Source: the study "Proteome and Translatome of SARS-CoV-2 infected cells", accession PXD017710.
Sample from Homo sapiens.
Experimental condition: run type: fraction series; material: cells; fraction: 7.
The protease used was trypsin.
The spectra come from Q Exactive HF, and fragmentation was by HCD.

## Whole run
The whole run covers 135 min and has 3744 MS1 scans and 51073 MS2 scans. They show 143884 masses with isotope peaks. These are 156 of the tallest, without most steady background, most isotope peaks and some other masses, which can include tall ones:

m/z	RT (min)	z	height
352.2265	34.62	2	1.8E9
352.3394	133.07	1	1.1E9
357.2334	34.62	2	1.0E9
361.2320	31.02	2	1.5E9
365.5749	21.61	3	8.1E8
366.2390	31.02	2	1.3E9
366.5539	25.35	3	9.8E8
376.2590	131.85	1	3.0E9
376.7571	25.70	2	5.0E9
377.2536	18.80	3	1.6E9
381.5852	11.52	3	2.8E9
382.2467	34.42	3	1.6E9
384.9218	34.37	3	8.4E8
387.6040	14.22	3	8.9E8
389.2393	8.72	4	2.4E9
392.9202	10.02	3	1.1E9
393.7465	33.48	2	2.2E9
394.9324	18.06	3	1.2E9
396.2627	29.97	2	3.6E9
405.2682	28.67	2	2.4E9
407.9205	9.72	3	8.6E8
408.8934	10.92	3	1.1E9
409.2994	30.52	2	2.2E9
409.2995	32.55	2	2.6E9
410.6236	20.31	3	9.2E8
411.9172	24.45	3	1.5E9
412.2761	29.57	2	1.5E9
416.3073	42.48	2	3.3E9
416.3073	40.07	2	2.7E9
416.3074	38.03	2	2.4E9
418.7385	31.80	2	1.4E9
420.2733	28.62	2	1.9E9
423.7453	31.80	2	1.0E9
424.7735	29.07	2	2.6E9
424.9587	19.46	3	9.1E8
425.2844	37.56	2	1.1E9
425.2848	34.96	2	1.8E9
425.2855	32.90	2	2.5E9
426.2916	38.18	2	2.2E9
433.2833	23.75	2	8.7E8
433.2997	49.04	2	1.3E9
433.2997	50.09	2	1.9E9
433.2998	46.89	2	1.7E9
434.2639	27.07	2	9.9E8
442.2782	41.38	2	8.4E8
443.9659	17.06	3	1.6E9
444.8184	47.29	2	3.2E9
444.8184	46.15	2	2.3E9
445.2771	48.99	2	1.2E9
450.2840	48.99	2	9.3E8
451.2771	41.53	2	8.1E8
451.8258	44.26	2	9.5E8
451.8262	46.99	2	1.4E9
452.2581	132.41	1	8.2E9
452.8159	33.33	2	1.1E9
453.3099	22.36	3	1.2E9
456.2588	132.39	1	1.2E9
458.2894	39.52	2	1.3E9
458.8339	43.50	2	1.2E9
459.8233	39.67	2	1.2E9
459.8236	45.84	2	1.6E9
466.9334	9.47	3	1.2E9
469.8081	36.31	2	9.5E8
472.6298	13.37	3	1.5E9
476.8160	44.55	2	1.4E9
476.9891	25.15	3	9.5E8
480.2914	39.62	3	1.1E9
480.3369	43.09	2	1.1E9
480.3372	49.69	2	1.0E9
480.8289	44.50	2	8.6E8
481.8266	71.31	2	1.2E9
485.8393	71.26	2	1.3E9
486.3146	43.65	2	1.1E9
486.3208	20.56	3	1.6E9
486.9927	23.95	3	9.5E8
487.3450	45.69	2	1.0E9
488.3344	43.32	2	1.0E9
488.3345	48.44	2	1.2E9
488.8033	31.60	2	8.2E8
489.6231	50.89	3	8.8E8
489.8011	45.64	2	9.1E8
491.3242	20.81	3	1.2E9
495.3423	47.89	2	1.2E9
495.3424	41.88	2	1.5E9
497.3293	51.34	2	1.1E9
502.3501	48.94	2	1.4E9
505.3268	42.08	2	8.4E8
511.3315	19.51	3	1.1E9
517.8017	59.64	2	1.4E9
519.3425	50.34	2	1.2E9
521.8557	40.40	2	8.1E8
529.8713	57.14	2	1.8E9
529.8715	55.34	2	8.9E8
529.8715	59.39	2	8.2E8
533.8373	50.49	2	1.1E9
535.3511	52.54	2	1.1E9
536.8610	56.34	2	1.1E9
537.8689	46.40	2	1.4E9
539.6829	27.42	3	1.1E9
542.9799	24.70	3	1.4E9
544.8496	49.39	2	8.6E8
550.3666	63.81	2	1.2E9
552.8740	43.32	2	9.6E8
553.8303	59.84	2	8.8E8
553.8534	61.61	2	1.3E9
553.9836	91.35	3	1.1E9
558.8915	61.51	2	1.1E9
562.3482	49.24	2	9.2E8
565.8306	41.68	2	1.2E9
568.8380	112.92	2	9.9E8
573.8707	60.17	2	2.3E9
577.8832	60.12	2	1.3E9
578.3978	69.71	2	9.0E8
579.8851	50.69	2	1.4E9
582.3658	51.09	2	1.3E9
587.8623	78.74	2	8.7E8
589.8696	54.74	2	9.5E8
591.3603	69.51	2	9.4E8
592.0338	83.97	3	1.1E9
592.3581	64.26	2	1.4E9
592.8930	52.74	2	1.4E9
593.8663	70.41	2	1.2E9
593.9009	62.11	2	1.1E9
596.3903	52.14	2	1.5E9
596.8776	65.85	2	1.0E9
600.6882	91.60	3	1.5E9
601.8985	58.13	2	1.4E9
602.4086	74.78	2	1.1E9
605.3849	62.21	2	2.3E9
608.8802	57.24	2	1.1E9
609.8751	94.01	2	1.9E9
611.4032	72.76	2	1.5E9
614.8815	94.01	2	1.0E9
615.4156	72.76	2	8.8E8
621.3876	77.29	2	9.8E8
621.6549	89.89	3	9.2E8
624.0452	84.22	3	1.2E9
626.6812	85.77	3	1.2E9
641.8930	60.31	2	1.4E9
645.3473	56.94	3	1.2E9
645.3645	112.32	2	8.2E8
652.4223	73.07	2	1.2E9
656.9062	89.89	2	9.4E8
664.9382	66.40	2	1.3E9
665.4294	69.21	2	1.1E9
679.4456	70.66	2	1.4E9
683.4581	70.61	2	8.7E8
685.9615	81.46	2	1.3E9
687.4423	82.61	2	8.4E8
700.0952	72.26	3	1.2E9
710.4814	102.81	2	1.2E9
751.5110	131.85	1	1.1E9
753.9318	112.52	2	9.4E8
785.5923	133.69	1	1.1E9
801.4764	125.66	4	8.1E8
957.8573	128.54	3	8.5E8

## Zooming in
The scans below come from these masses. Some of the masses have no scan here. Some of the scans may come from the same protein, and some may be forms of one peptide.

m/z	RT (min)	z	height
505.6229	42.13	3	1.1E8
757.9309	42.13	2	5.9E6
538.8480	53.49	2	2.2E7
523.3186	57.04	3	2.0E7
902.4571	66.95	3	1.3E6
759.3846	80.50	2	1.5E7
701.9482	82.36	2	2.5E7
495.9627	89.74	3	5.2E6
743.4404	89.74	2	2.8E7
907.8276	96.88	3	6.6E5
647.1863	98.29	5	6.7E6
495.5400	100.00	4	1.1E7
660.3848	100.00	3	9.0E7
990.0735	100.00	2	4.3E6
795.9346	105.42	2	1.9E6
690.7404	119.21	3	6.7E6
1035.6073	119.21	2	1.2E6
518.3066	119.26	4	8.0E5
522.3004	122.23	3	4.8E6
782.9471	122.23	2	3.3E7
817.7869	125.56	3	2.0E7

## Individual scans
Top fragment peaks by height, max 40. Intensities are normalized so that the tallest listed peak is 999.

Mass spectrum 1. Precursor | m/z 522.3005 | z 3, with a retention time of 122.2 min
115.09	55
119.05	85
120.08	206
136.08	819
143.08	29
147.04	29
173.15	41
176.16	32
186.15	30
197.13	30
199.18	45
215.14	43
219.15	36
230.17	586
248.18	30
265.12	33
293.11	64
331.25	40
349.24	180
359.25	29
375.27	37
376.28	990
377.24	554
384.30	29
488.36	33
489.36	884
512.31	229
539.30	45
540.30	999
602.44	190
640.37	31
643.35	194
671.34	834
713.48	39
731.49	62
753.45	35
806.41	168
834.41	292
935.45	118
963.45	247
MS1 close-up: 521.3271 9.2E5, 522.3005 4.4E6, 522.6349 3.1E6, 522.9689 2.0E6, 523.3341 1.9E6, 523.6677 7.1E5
Identified fragments: y1 +K[TMT6plex] = 376.28 | y2 +L = 489.36 | y3 +I = 602.44 | y4 +E = 731.49 | b1 +[TMT6plex]-F = 377.24 | b2 +Y = 540.30 | b3 +M = 671.34 | b4 +Y = 834.41 | b5 +E = 963.45 | y1-NH3 = 359.25 | y4-H2O = 713.48 | a1 = 349.24 | a2 = 512.31 | a3 = 643.35 | a4 = 806.41 | a5 = 935.45 | internal-YE-CO = 265.12 | internal-YE = 293.11 | immonium F = 120.08 | immonium Y = 136.08 | tag ion = 230.17
Candidate: [TMT6plex]-FYMYEILK[TMT6plex]
Certainty: 0.85
Not ruled out: [TMT6plex]-FYMYELLK[TMT6plex], probability 0.15
I/L variants: identical fragment masses.
From: Casein kinase II subunit alpha (CSNK2A1, P68400) (or a close relative)

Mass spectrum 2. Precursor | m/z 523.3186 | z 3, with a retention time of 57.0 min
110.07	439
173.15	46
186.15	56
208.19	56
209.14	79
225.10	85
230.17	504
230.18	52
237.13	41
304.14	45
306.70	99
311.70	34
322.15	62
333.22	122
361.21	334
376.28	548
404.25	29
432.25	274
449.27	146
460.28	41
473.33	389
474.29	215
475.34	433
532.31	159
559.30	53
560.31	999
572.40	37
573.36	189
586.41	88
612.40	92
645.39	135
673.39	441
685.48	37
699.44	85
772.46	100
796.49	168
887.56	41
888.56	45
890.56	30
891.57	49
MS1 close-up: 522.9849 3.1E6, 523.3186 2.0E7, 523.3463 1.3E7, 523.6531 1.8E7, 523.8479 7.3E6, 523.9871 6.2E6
Identified fragments: y1 +K[TMT6plex] = 376.28 | y2 +V = 475.34 | y3 +H = 612.40 | y3²⁺ = 306.70 | y4 +S = 699.44 | y5 +P = 796.49 | b1 +[TMT6plex]-M = 361.21 | b2 +A = 432.25 | b3 +Q = 560.31 | b4 +L = 673.39 | b5 +V = 772.46 | a1 = 333.22 | a2 = 404.25 | a3 = 532.31 | a4 = 645.39 | internal-HV-CO = 209.14 | internal-SH = 225.10 | internal-HV = 237.13 | internal-PSH-H2O = 304.14 | internal-PSH = 322.15 | immonium H = 110.07 | tag ion = 230.17
Candidate: [TMT6plex]-MAQLVPSHVK[TMT6plex]
Certainty: 0.99
Not ruled out: -
From: Epoxide hydrolase 1 (EPHX1, P07099)

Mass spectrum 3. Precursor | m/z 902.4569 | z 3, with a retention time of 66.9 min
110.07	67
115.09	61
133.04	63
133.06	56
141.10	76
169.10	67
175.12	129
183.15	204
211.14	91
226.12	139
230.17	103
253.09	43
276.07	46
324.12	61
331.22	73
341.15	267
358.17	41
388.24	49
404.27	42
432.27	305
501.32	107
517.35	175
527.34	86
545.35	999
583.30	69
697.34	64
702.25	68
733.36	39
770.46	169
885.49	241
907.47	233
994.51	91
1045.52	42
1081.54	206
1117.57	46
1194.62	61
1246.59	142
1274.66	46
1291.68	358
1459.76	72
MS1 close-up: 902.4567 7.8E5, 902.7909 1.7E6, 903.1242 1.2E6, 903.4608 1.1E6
Identified fragments: y1 +R = 175.12 | y5 = 583.30 | y6 +N = 697.34 | y8 +PL = 907.47 | y9 +S = 994.51 | y10 +S = 1081.54 | y11 +L = 1194.62 | y12 +P = 1291.68 | y14 +PA = 1459.76 | b1 +[TMT6plex]-T = 331.22 | b2 +T = 432.27 | b3 +L = 545.35 | b5 +PQ = 770.46 | b6 +D = 885.49 | b7 +C[Carbamidomethyl] = 1045.52 | b9 +SN = 1246.59 | y12-NH3 = 1274.66 | b3-H2O = 527.34 | a2 = 404.27 | a3 = 517.35 | internal-PA-CO = 141.10 | internal-PA = 169.10 | internal-LP-CO = 183.15 | internal-LP = 211.14 | internal-PQ = 226.12 | internal-HD = 253.09 | internal-DC[Carbamidomethyl] = 276.07 | internal-PQD = 341.15 | internal-PQDC[Carbamidomethyl]SN = 702.25 | immonium H = 110.07 | immonium C(cam) = 133.04 | tag ion = 230.17
Candidate: [TMT6plex]-TTLPQDC[Carbamidomethyl]SNPAPLSSPLNGVHDR
Certainty: 0.99
Not ruled out: -
From: Beta-galactosidase (GLB1, P16278)

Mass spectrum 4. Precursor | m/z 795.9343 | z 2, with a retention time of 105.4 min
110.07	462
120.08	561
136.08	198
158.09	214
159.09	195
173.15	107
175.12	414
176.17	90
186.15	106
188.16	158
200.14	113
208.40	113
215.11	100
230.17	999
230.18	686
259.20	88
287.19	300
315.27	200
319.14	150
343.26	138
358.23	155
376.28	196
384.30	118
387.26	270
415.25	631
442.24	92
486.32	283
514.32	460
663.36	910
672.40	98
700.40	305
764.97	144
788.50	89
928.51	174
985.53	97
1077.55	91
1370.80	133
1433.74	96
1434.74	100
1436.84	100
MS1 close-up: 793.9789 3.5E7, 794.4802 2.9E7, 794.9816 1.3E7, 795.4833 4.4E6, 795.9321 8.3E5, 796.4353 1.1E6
Identified fragments: y1 +R = 175.12 | y6 = 663.36 | y9 +WIN[Deamidated] = 1077.55 | b1 +[TMT6plex]-G = 287.19 | b2 +Q = 415.25 | b3 +V = 514.32 | b4 +W = 700.40 | b6 +IN[Deamidated] = 928.51 | b7 +G = 985.53 | y1-NH3 = 158.09 | y2-NH3 = 215.11 | y4-NH3 = 442.24 | a1 = 259.20 | a2 = 387.26 | a3 = 486.32 | a4 = 672.40 | internal-GFN = 319.14 | immonium F = 120.08 | immonium W = 159.09 | tag ion = 230.17
Candidate: [TMT6plex]-GQVWIN[Deamidated]GFNLGR
Certainty: 0.99
Not ruled out: -
From: Beta-galactosidase (GLB1, P16278) (or a close relative)

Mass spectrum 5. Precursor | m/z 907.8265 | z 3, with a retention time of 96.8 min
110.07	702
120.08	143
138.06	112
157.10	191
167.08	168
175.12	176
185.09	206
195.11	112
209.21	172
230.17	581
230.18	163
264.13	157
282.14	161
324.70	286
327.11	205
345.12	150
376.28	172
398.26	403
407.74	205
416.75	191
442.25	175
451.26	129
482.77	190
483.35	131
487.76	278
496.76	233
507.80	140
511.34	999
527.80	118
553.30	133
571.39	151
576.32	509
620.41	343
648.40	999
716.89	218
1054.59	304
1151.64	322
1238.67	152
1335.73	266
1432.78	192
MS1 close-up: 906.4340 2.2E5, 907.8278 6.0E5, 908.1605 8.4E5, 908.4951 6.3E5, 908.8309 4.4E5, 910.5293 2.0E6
Identified fragments: y1 +R = 175.12 | y5 = 571.39 | y9 = 1054.59 | y9²⁺ = 527.80 | y10 +P = 1151.64 | y10²⁺ = 576.32 | y11 +S = 1238.67 | y12 +P = 1335.73 | y13 +P = 1432.78 | y13²⁺ = 716.89 | b2 +[TMT6plex]-PA = 398.26 | b3 +I = 511.34 | b4 +H = 648.40 | b4²⁺ = 324.70 | b6²⁺ +PS = 416.75 | b7²⁺ +C[Carbamidomethyl] = 496.76 | b8²⁺ +L = 553.30 | b6-H2O²⁺ = 407.74 | b7-H2O²⁺ = 487.76 | a3 = 483.35 | a4 = 620.41 | internal-PS-CO = 157.10 | internal-PS-H2O = 167.08 | internal-PS = 185.09 | internal-PP = 195.11 | internal-PSP-H2O = 264.13 | internal-PSP = 282.14 | internal-PSC[Carbamidomethyl]-H2O = 327.11 | internal-PSC[Carbamidomethyl] = 345.12 | immonium H = 110.07 | tag ion = 230.17
Candidate: [TMT6plex]-PAIHPSC[Carbamidomethyl]LPSPPSPPQEEIGLIR
Certainty: 0.99
Not ruled out: -
From: Large ribosomal subunit protein uL10m (MRPL10, Q7Z7H8)

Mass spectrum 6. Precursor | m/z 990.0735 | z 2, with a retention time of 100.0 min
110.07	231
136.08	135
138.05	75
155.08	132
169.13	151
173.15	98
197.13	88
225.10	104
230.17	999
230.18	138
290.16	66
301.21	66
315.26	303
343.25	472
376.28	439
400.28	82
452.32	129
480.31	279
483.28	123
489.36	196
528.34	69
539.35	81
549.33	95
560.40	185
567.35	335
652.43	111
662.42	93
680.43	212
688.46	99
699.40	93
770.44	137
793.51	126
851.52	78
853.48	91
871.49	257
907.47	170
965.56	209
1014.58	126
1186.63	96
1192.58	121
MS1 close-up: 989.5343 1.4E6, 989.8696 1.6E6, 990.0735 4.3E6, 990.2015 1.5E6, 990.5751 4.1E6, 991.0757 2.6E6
Identified fragments: y1 +K[TMT6plex] = 376.28 | y2 +I = 489.36 | y3 +A = 560.40 | y4 +Q = 688.46 | y5 +Y = 851.52 | y6 +Y = 1014.58 | y8 +GD = 1186.63 | b1 +[TMT6plex]-L = 343.25 | b2 +H = 480.31 | b3 +S = 567.35 | b4 +L = 680.43 | b5 +L = 793.51 | b7 +GD = 965.56 | b7²⁺ = 483.28 | b3-H2O = 549.33 | b4-H2O = 662.42 | a1 = 315.26 | a2 = 452.32 | a3 = 539.35 | a4 = 652.43 | internal-HS = 225.10 | immonium H = 110.07 | immonium Y = 136.08 | tag ion = 230.17
Candidate: [TMT6plex]-LHSLLGDYYQAIK[TMT6plex]
Certainty: 0.99
Not ruled out: -
From: Eukaryotic translation initiation factor 3 subunit L (EIF3L, Q9Y262)

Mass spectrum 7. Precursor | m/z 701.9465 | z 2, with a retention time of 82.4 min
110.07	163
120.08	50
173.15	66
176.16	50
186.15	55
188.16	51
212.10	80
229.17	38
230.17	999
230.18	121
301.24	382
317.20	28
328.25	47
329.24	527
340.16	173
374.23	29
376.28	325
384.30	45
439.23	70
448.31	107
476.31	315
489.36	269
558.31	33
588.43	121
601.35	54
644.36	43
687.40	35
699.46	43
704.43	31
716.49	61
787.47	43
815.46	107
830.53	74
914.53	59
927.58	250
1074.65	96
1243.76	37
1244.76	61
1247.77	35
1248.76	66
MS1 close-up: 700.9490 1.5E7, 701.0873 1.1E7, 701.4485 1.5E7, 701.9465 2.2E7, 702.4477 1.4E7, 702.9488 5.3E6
Identified fragments: y1 +K[TMT6plex] = 376.28 | y2 +L = 489.36 | y3 +V = 588.43 | y4 +Q = 716.49 | y5 +N = 830.53 | y6 +P = 927.58 | y7 +F = 1074.65 | b1 +[TMT6plex]-V = 329.24 | b2 +F = 476.31 | b4 +PN = 687.40 | b5 +Q = 815.46 | b6 +V = 914.53 | y4-NH3 = 699.46 | a1 = 301.24 | a2 = 448.31 | a5 = 787.47 | internal-PN = 212.10 | internal-PNQ = 340.16 | internal-PNQV = 439.23 | immonium F = 120.08 | tag ion = 230.17
Candidate: [TMT6plex]-VFPNQVLK[TMT6plex]
Certainty: 0.99
Not ruled out: -
From: Large ribosomal subunit protein uL10m (MRPL10, Q7Z7H8)

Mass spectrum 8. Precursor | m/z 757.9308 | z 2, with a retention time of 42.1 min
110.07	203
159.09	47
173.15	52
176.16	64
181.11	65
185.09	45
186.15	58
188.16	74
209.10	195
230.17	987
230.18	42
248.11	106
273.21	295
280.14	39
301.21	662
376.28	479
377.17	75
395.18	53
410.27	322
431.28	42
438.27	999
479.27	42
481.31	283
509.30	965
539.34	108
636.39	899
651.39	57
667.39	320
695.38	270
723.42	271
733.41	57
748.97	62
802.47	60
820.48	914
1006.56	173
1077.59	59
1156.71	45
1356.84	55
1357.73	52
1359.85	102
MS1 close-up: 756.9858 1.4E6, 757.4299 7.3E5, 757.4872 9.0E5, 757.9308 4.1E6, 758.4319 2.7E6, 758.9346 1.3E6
Identified fragments: y1 +K[TMT6plex] = 376.28 | y2 +Y = 539.34 | y3 +P = 636.39 | y4 +S = 723.42 | y5 +P = 820.48 | y6 +W = 1006.56 | y7 +A = 1077.59 | b1 +[TMT6plex]-A = 301.21 | b2 +H = 438.27 | b3 +A = 509.30 | b4 +W = 695.38 | y5-H2O = 802.47 | a1 = 273.21 | a2 = 410.27 | a3 = 481.31 | a4 = 667.39 | internal-HA-CO = 181.11 | internal-PS = 185.09 | internal-HA = 209.10 | internal-HAW = 395.18 | immonium H = 110.07 | immonium W = 159.09 | tag ion = 230.17
Candidate: [TMT6plex]-AHAWPSPYK[TMT6plex]
Certainty: 0.99
Not ruled out: -
From: Retinoic acid-induced protein 3 (GPRC5A, Q8NFJ5)

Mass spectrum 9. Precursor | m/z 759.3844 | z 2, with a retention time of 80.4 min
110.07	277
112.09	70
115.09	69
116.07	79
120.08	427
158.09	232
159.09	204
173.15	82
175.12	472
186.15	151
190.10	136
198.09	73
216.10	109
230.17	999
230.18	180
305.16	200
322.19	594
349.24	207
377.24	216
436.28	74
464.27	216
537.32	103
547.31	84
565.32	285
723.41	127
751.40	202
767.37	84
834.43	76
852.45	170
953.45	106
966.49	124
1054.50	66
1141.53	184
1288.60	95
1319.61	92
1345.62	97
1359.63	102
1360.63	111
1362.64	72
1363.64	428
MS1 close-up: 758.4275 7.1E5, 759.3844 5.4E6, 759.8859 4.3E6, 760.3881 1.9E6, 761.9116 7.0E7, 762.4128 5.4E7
Identified fragments: y1 +R = 175.12 | y2 +F = 322.19 | y6 = 767.37 | y7 +W = 953.45 | y8 +T = 1054.50 | y9 +S = 1141.53 | b1 +[TMT6plex]-F = 377.24 | b2 +S = 464.27 | b3 +T = 565.32 | b4 +W = 751.40 | b5 +T = 852.45 | b6 +N = 966.49 | y1-NH3 = 158.09 | y2-NH3 = 305.16 | b3-H2O = 547.31 | b5-H2O = 834.43 | a1 = 349.24 | a2 = 436.28 | a3 = 537.32 | a4 = 723.41 | internal-TN-H2O = 198.09 | internal-TN = 216.10 | immonium R-NH3 = 112.09 | immonium F = 120.08 | immonium W = 159.09 | tag ion = 230.17
Candidate: [TMT6plex]-FSTWTNTEFR
Certainty: 0.99
Not ruled out: -
From: Epoxide hydrolase 1 (EPHX1, P07099)

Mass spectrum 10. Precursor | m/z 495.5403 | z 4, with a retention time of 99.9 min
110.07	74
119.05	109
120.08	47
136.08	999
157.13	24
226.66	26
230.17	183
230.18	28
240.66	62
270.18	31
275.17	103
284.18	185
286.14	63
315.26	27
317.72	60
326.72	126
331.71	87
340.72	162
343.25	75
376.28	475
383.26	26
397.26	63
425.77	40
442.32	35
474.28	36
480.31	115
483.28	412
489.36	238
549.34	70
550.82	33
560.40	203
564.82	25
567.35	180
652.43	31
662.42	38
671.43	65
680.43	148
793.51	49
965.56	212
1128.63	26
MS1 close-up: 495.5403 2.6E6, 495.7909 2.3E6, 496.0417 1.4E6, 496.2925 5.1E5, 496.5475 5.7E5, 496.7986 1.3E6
Same neutral mass as scan 6, in a different charge state and at about the same time. The peaks in common include that scan's b3, b4, b5, b7, b7²⁺, y1, y2 and y3.
Identified fragments: y1 +K[TMT6plex] = 376.28 | y2 +I = 489.36 | y3 +A = 560.40 | b1 +[TMT6plex]-L = 343.25 | b2 +H = 480.31 | b2²⁺ = 240.66 | b3 +S = 567.35 | b3²⁺ = 284.18 | b4 +L = 680.43 | b4²⁺ = 340.72 | b5 +L = 793.51 | b5²⁺ = 397.26 | b6²⁺ +G = 425.77 | b7 +D = 965.56 | b7²⁺ = 483.28 | b8 +Y = 1128.63 | b8²⁺ = 564.82 | y4-NH3 = 671.43 | b3-H2O = 549.34 | b3-H2O²⁺ = 275.17 | b4-H2O = 662.42 | b4-H2O²⁺ = 331.71 | b7-H2O²⁺ = 474.28 | a1 = 315.26 | a4 = 652.43 | internal-LGD = 286.14 | immonium H = 110.07 | immonium Y = 136.08 | tag ion = 230.17
Candidate: [TMT6plex]-LHSLLGDYYQAIK[TMT6plex]
Certainty: 0.99
Not ruled out: -
From: Eukaryotic translation initiation factor 3 subunit L (EIF3L, Q9Y262)

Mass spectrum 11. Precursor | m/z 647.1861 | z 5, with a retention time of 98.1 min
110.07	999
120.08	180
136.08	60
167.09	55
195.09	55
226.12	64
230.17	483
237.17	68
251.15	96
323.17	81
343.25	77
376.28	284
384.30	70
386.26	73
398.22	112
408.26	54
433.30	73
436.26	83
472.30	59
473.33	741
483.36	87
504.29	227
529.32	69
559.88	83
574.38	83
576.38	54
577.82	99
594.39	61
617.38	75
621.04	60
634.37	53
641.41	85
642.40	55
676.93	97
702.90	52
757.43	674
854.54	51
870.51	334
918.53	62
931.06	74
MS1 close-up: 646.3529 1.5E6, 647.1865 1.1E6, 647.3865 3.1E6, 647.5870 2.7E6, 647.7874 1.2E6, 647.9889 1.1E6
Identified fragments: y1 +K[TMT6plex] = 376.28 | y2 +P = 473.33 | y2²⁺ = 237.17 | y3 +T = 574.38 | b1 +[TMT6plex]-I = 343.25 | b2 +E = 472.30 | b3 +G = 529.32 | b4 +L = 642.40 | b5 +D = 757.43 | b6 +I = 870.51 | b7²⁺ +H = 504.29 | b8²⁺ +F = 577.82 | b9²⁺ +I = 634.37 | b10²⁺ +H = 702.90 | b12²⁺ +VK[TMT6plex] = 931.06 | b12³⁺ = 621.04 | y7-H2O = 918.53 | internal-GH-CO = 167.09 | internal-GH = 195.09 | internal-PQ = 226.12 | internal-IH = 251.15 | internal-PPQ = 323.17 | internal-IHF = 398.22 | internal-PPQL = 436.26 | internal-HVK[TMT6plex] = 594.39 | immonium H = 110.07 | immonium F = 120.08 | tag ion = 230.17
Candidate: [TMT6plex]-IEGLDIHFIHVK[TMT6plex]PPQLPAGHTPK[TMT6plex]
Certainty: 0.99
Not ruled out: -
From: Epoxide hydrolase 1 (EPHX1, P07099)

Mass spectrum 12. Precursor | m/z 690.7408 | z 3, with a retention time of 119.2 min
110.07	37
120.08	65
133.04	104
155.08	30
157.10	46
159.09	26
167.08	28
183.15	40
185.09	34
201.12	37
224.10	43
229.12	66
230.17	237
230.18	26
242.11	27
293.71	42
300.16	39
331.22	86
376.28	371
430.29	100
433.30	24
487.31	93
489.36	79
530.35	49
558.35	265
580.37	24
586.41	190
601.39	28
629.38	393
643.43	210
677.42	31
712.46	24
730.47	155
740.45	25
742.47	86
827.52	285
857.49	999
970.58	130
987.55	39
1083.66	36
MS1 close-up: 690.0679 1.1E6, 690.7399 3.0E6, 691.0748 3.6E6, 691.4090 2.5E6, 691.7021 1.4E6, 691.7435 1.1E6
Identified fragments: y1 +K[TMT6plex] = 376.28 | y2 +I = 489.36 | y3 +P = 586.41 | y3²⁺ = 293.71 | y4 +G = 643.43 | y5 +S = 730.47 | y6 +P = 827.52 | y7 +C[Carbamidomethyl] = 987.55 | b1 +[TMT6plex]-T = 331.22 | b2 +V = 430.29 | b3 +G = 487.31 | b4 +A = 558.35 | b5 +A = 629.38 | b6 +L = 742.47 | b7 +D = 857.49 | b8 +I = 970.58 | b9 +L = 1083.66 | y5-H2O = 712.46 | a4 = 530.35 | a5 = 601.39 | internal-GP = 155.08 | internal-VG = 157.10 | internal-PS-H2O = 167.08 | internal-PS = 185.09 | internal-LD-CO = 201.12 | internal-PSG-H2O = 224.10 | internal-LD = 229.12 | internal-PSG = 242.11 | internal-ALD = 300.16 | immonium C(cam) = 133.04 | tag ion = 230.17
Candidate: [TMT6plex]-TVGAALDILC[Carbamidomethyl]PSGPIK[TMT6plex]
Certainty: 0.99
Not ruled out: -
From: Beta-galactosidase (GLB1, P16278)

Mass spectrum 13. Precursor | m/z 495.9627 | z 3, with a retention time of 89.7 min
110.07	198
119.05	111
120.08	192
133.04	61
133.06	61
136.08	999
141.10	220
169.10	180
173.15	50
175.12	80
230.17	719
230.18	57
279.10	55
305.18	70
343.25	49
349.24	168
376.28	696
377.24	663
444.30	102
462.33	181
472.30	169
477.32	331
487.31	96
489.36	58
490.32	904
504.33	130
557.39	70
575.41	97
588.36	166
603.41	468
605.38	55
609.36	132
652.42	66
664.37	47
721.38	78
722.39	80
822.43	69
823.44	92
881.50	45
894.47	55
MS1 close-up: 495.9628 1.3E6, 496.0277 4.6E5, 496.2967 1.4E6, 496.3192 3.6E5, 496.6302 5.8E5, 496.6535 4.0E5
Identified fragments: y1 +K[TMT6plex] = 376.28 | y2 +T = 477.32 | y3 +Q = 605.38 | b1 +[TMT6plex]-F = 377.24 | b2 +L = 490.32 | b3 +L = 603.41 | b5 +YD = 881.50 | y3-NH3 = 588.36 | a1 = 349.24 | a2 = 462.33 | a3 = 575.41 | internal-YD = 279.10 | immonium F = 120.08 | immonium Y = 136.08 | tag ion = 230.17
Candidate: [TMT6plex]-FLLYDQTK[TMT6plex]
Certainty: 0.99
Not ruled out: -
From: Polymerase delta-interacting protein 2 (POLDIP2, Q9Y2S7)

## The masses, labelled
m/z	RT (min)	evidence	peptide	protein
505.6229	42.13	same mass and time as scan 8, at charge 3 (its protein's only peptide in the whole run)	[TMT6plex]-AHAWPSPYK[TMT6plex]	GPRC5A (rests on one peptide)
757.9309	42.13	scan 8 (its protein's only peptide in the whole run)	[TMT6plex]-AHAWPSPYK[TMT6plex]	GPRC5A (rests on one peptide)
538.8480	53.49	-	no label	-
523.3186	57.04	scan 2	[TMT6plex]-MAQLVPSHVK[TMT6plex]	EPHX1
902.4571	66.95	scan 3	[TMT6plex]-TTLPQDC[Carbamidomethyl]SNPAPLSSPLNGVHDR	GLB1
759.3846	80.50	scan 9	[TMT6plex]-FSTWTNTEFR	EPHX1
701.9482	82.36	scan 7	[TMT6plex]-VFPNQVLK[TMT6plex]	MRPL10
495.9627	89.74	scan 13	[TMT6plex]-FLLYDQTK[TMT6plex]	POLDIP2
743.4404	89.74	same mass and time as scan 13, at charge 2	[TMT6plex]-FLLYDQTK[TMT6plex]	POLDIP2
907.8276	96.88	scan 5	[TMT6plex]-PAIHPSC[Carbamidomethyl]LPSPPSPPQEEIGLIR	MRPL10
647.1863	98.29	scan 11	[TMT6plex]-IEGLDIHFIHVK[TMT6plex]PPQLPAGHTPK[TMT6plex]	EPHX1
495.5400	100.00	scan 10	[TMT6plex]-LHSLLGDYYQAIK[TMT6plex]	EIF3L
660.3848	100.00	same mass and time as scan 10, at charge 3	[TMT6plex]-LHSLLGDYYQAIK[TMT6plex]	EIF3L
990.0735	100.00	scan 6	[TMT6plex]-LHSLLGDYYQAIK[TMT6plex]	EIF3L
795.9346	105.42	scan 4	[TMT6plex]-GQVWIN[Deamidated]GFNLGR	GLB1 (or a close relative)
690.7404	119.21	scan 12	[TMT6plex]-TVGAALDILC[Carbamidomethyl]PSGPIK[TMT6plex]	GLB1
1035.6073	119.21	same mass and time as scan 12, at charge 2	[TMT6plex]-TVGAALDILC[Carbamidomethyl]PSGPIK[TMT6plex]	GLB1
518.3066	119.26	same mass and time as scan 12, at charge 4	[TMT6plex]-TVGAALDILC[Carbamidomethyl]PSGPIK[TMT6plex]	GLB1
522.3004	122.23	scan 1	[TMT6plex]-FYMYEILK[TMT6plex]	CSNK2A1 (or a close relative)
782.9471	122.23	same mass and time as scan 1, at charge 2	[TMT6plex]-FYMYEILK[TMT6plex]	CSNK2A1 (or a close relative)
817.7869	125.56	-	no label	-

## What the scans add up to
- Scans 2, 9 and 11: 3 peptides of Epoxide hydrolase 1 (EPHX1, P07099). These scans cover residues 120-142, 235-244 and 329-338 of its 455 residues.
- Scans 3, 4 and 12: 3 peptides of Beta-galactosidase (GLB1, P16278). These scans cover residues 384-399, 420-442 and 579-590 of its 677 residues. 1 of the peptides could also come from a close relative.
- Scans 5 and 7: 2 peptides of Large ribosomal subunit protein uL10m (MRPL10, Q7Z7H8). These scans cover residues 58-80 and 125-132 of its 261 residues.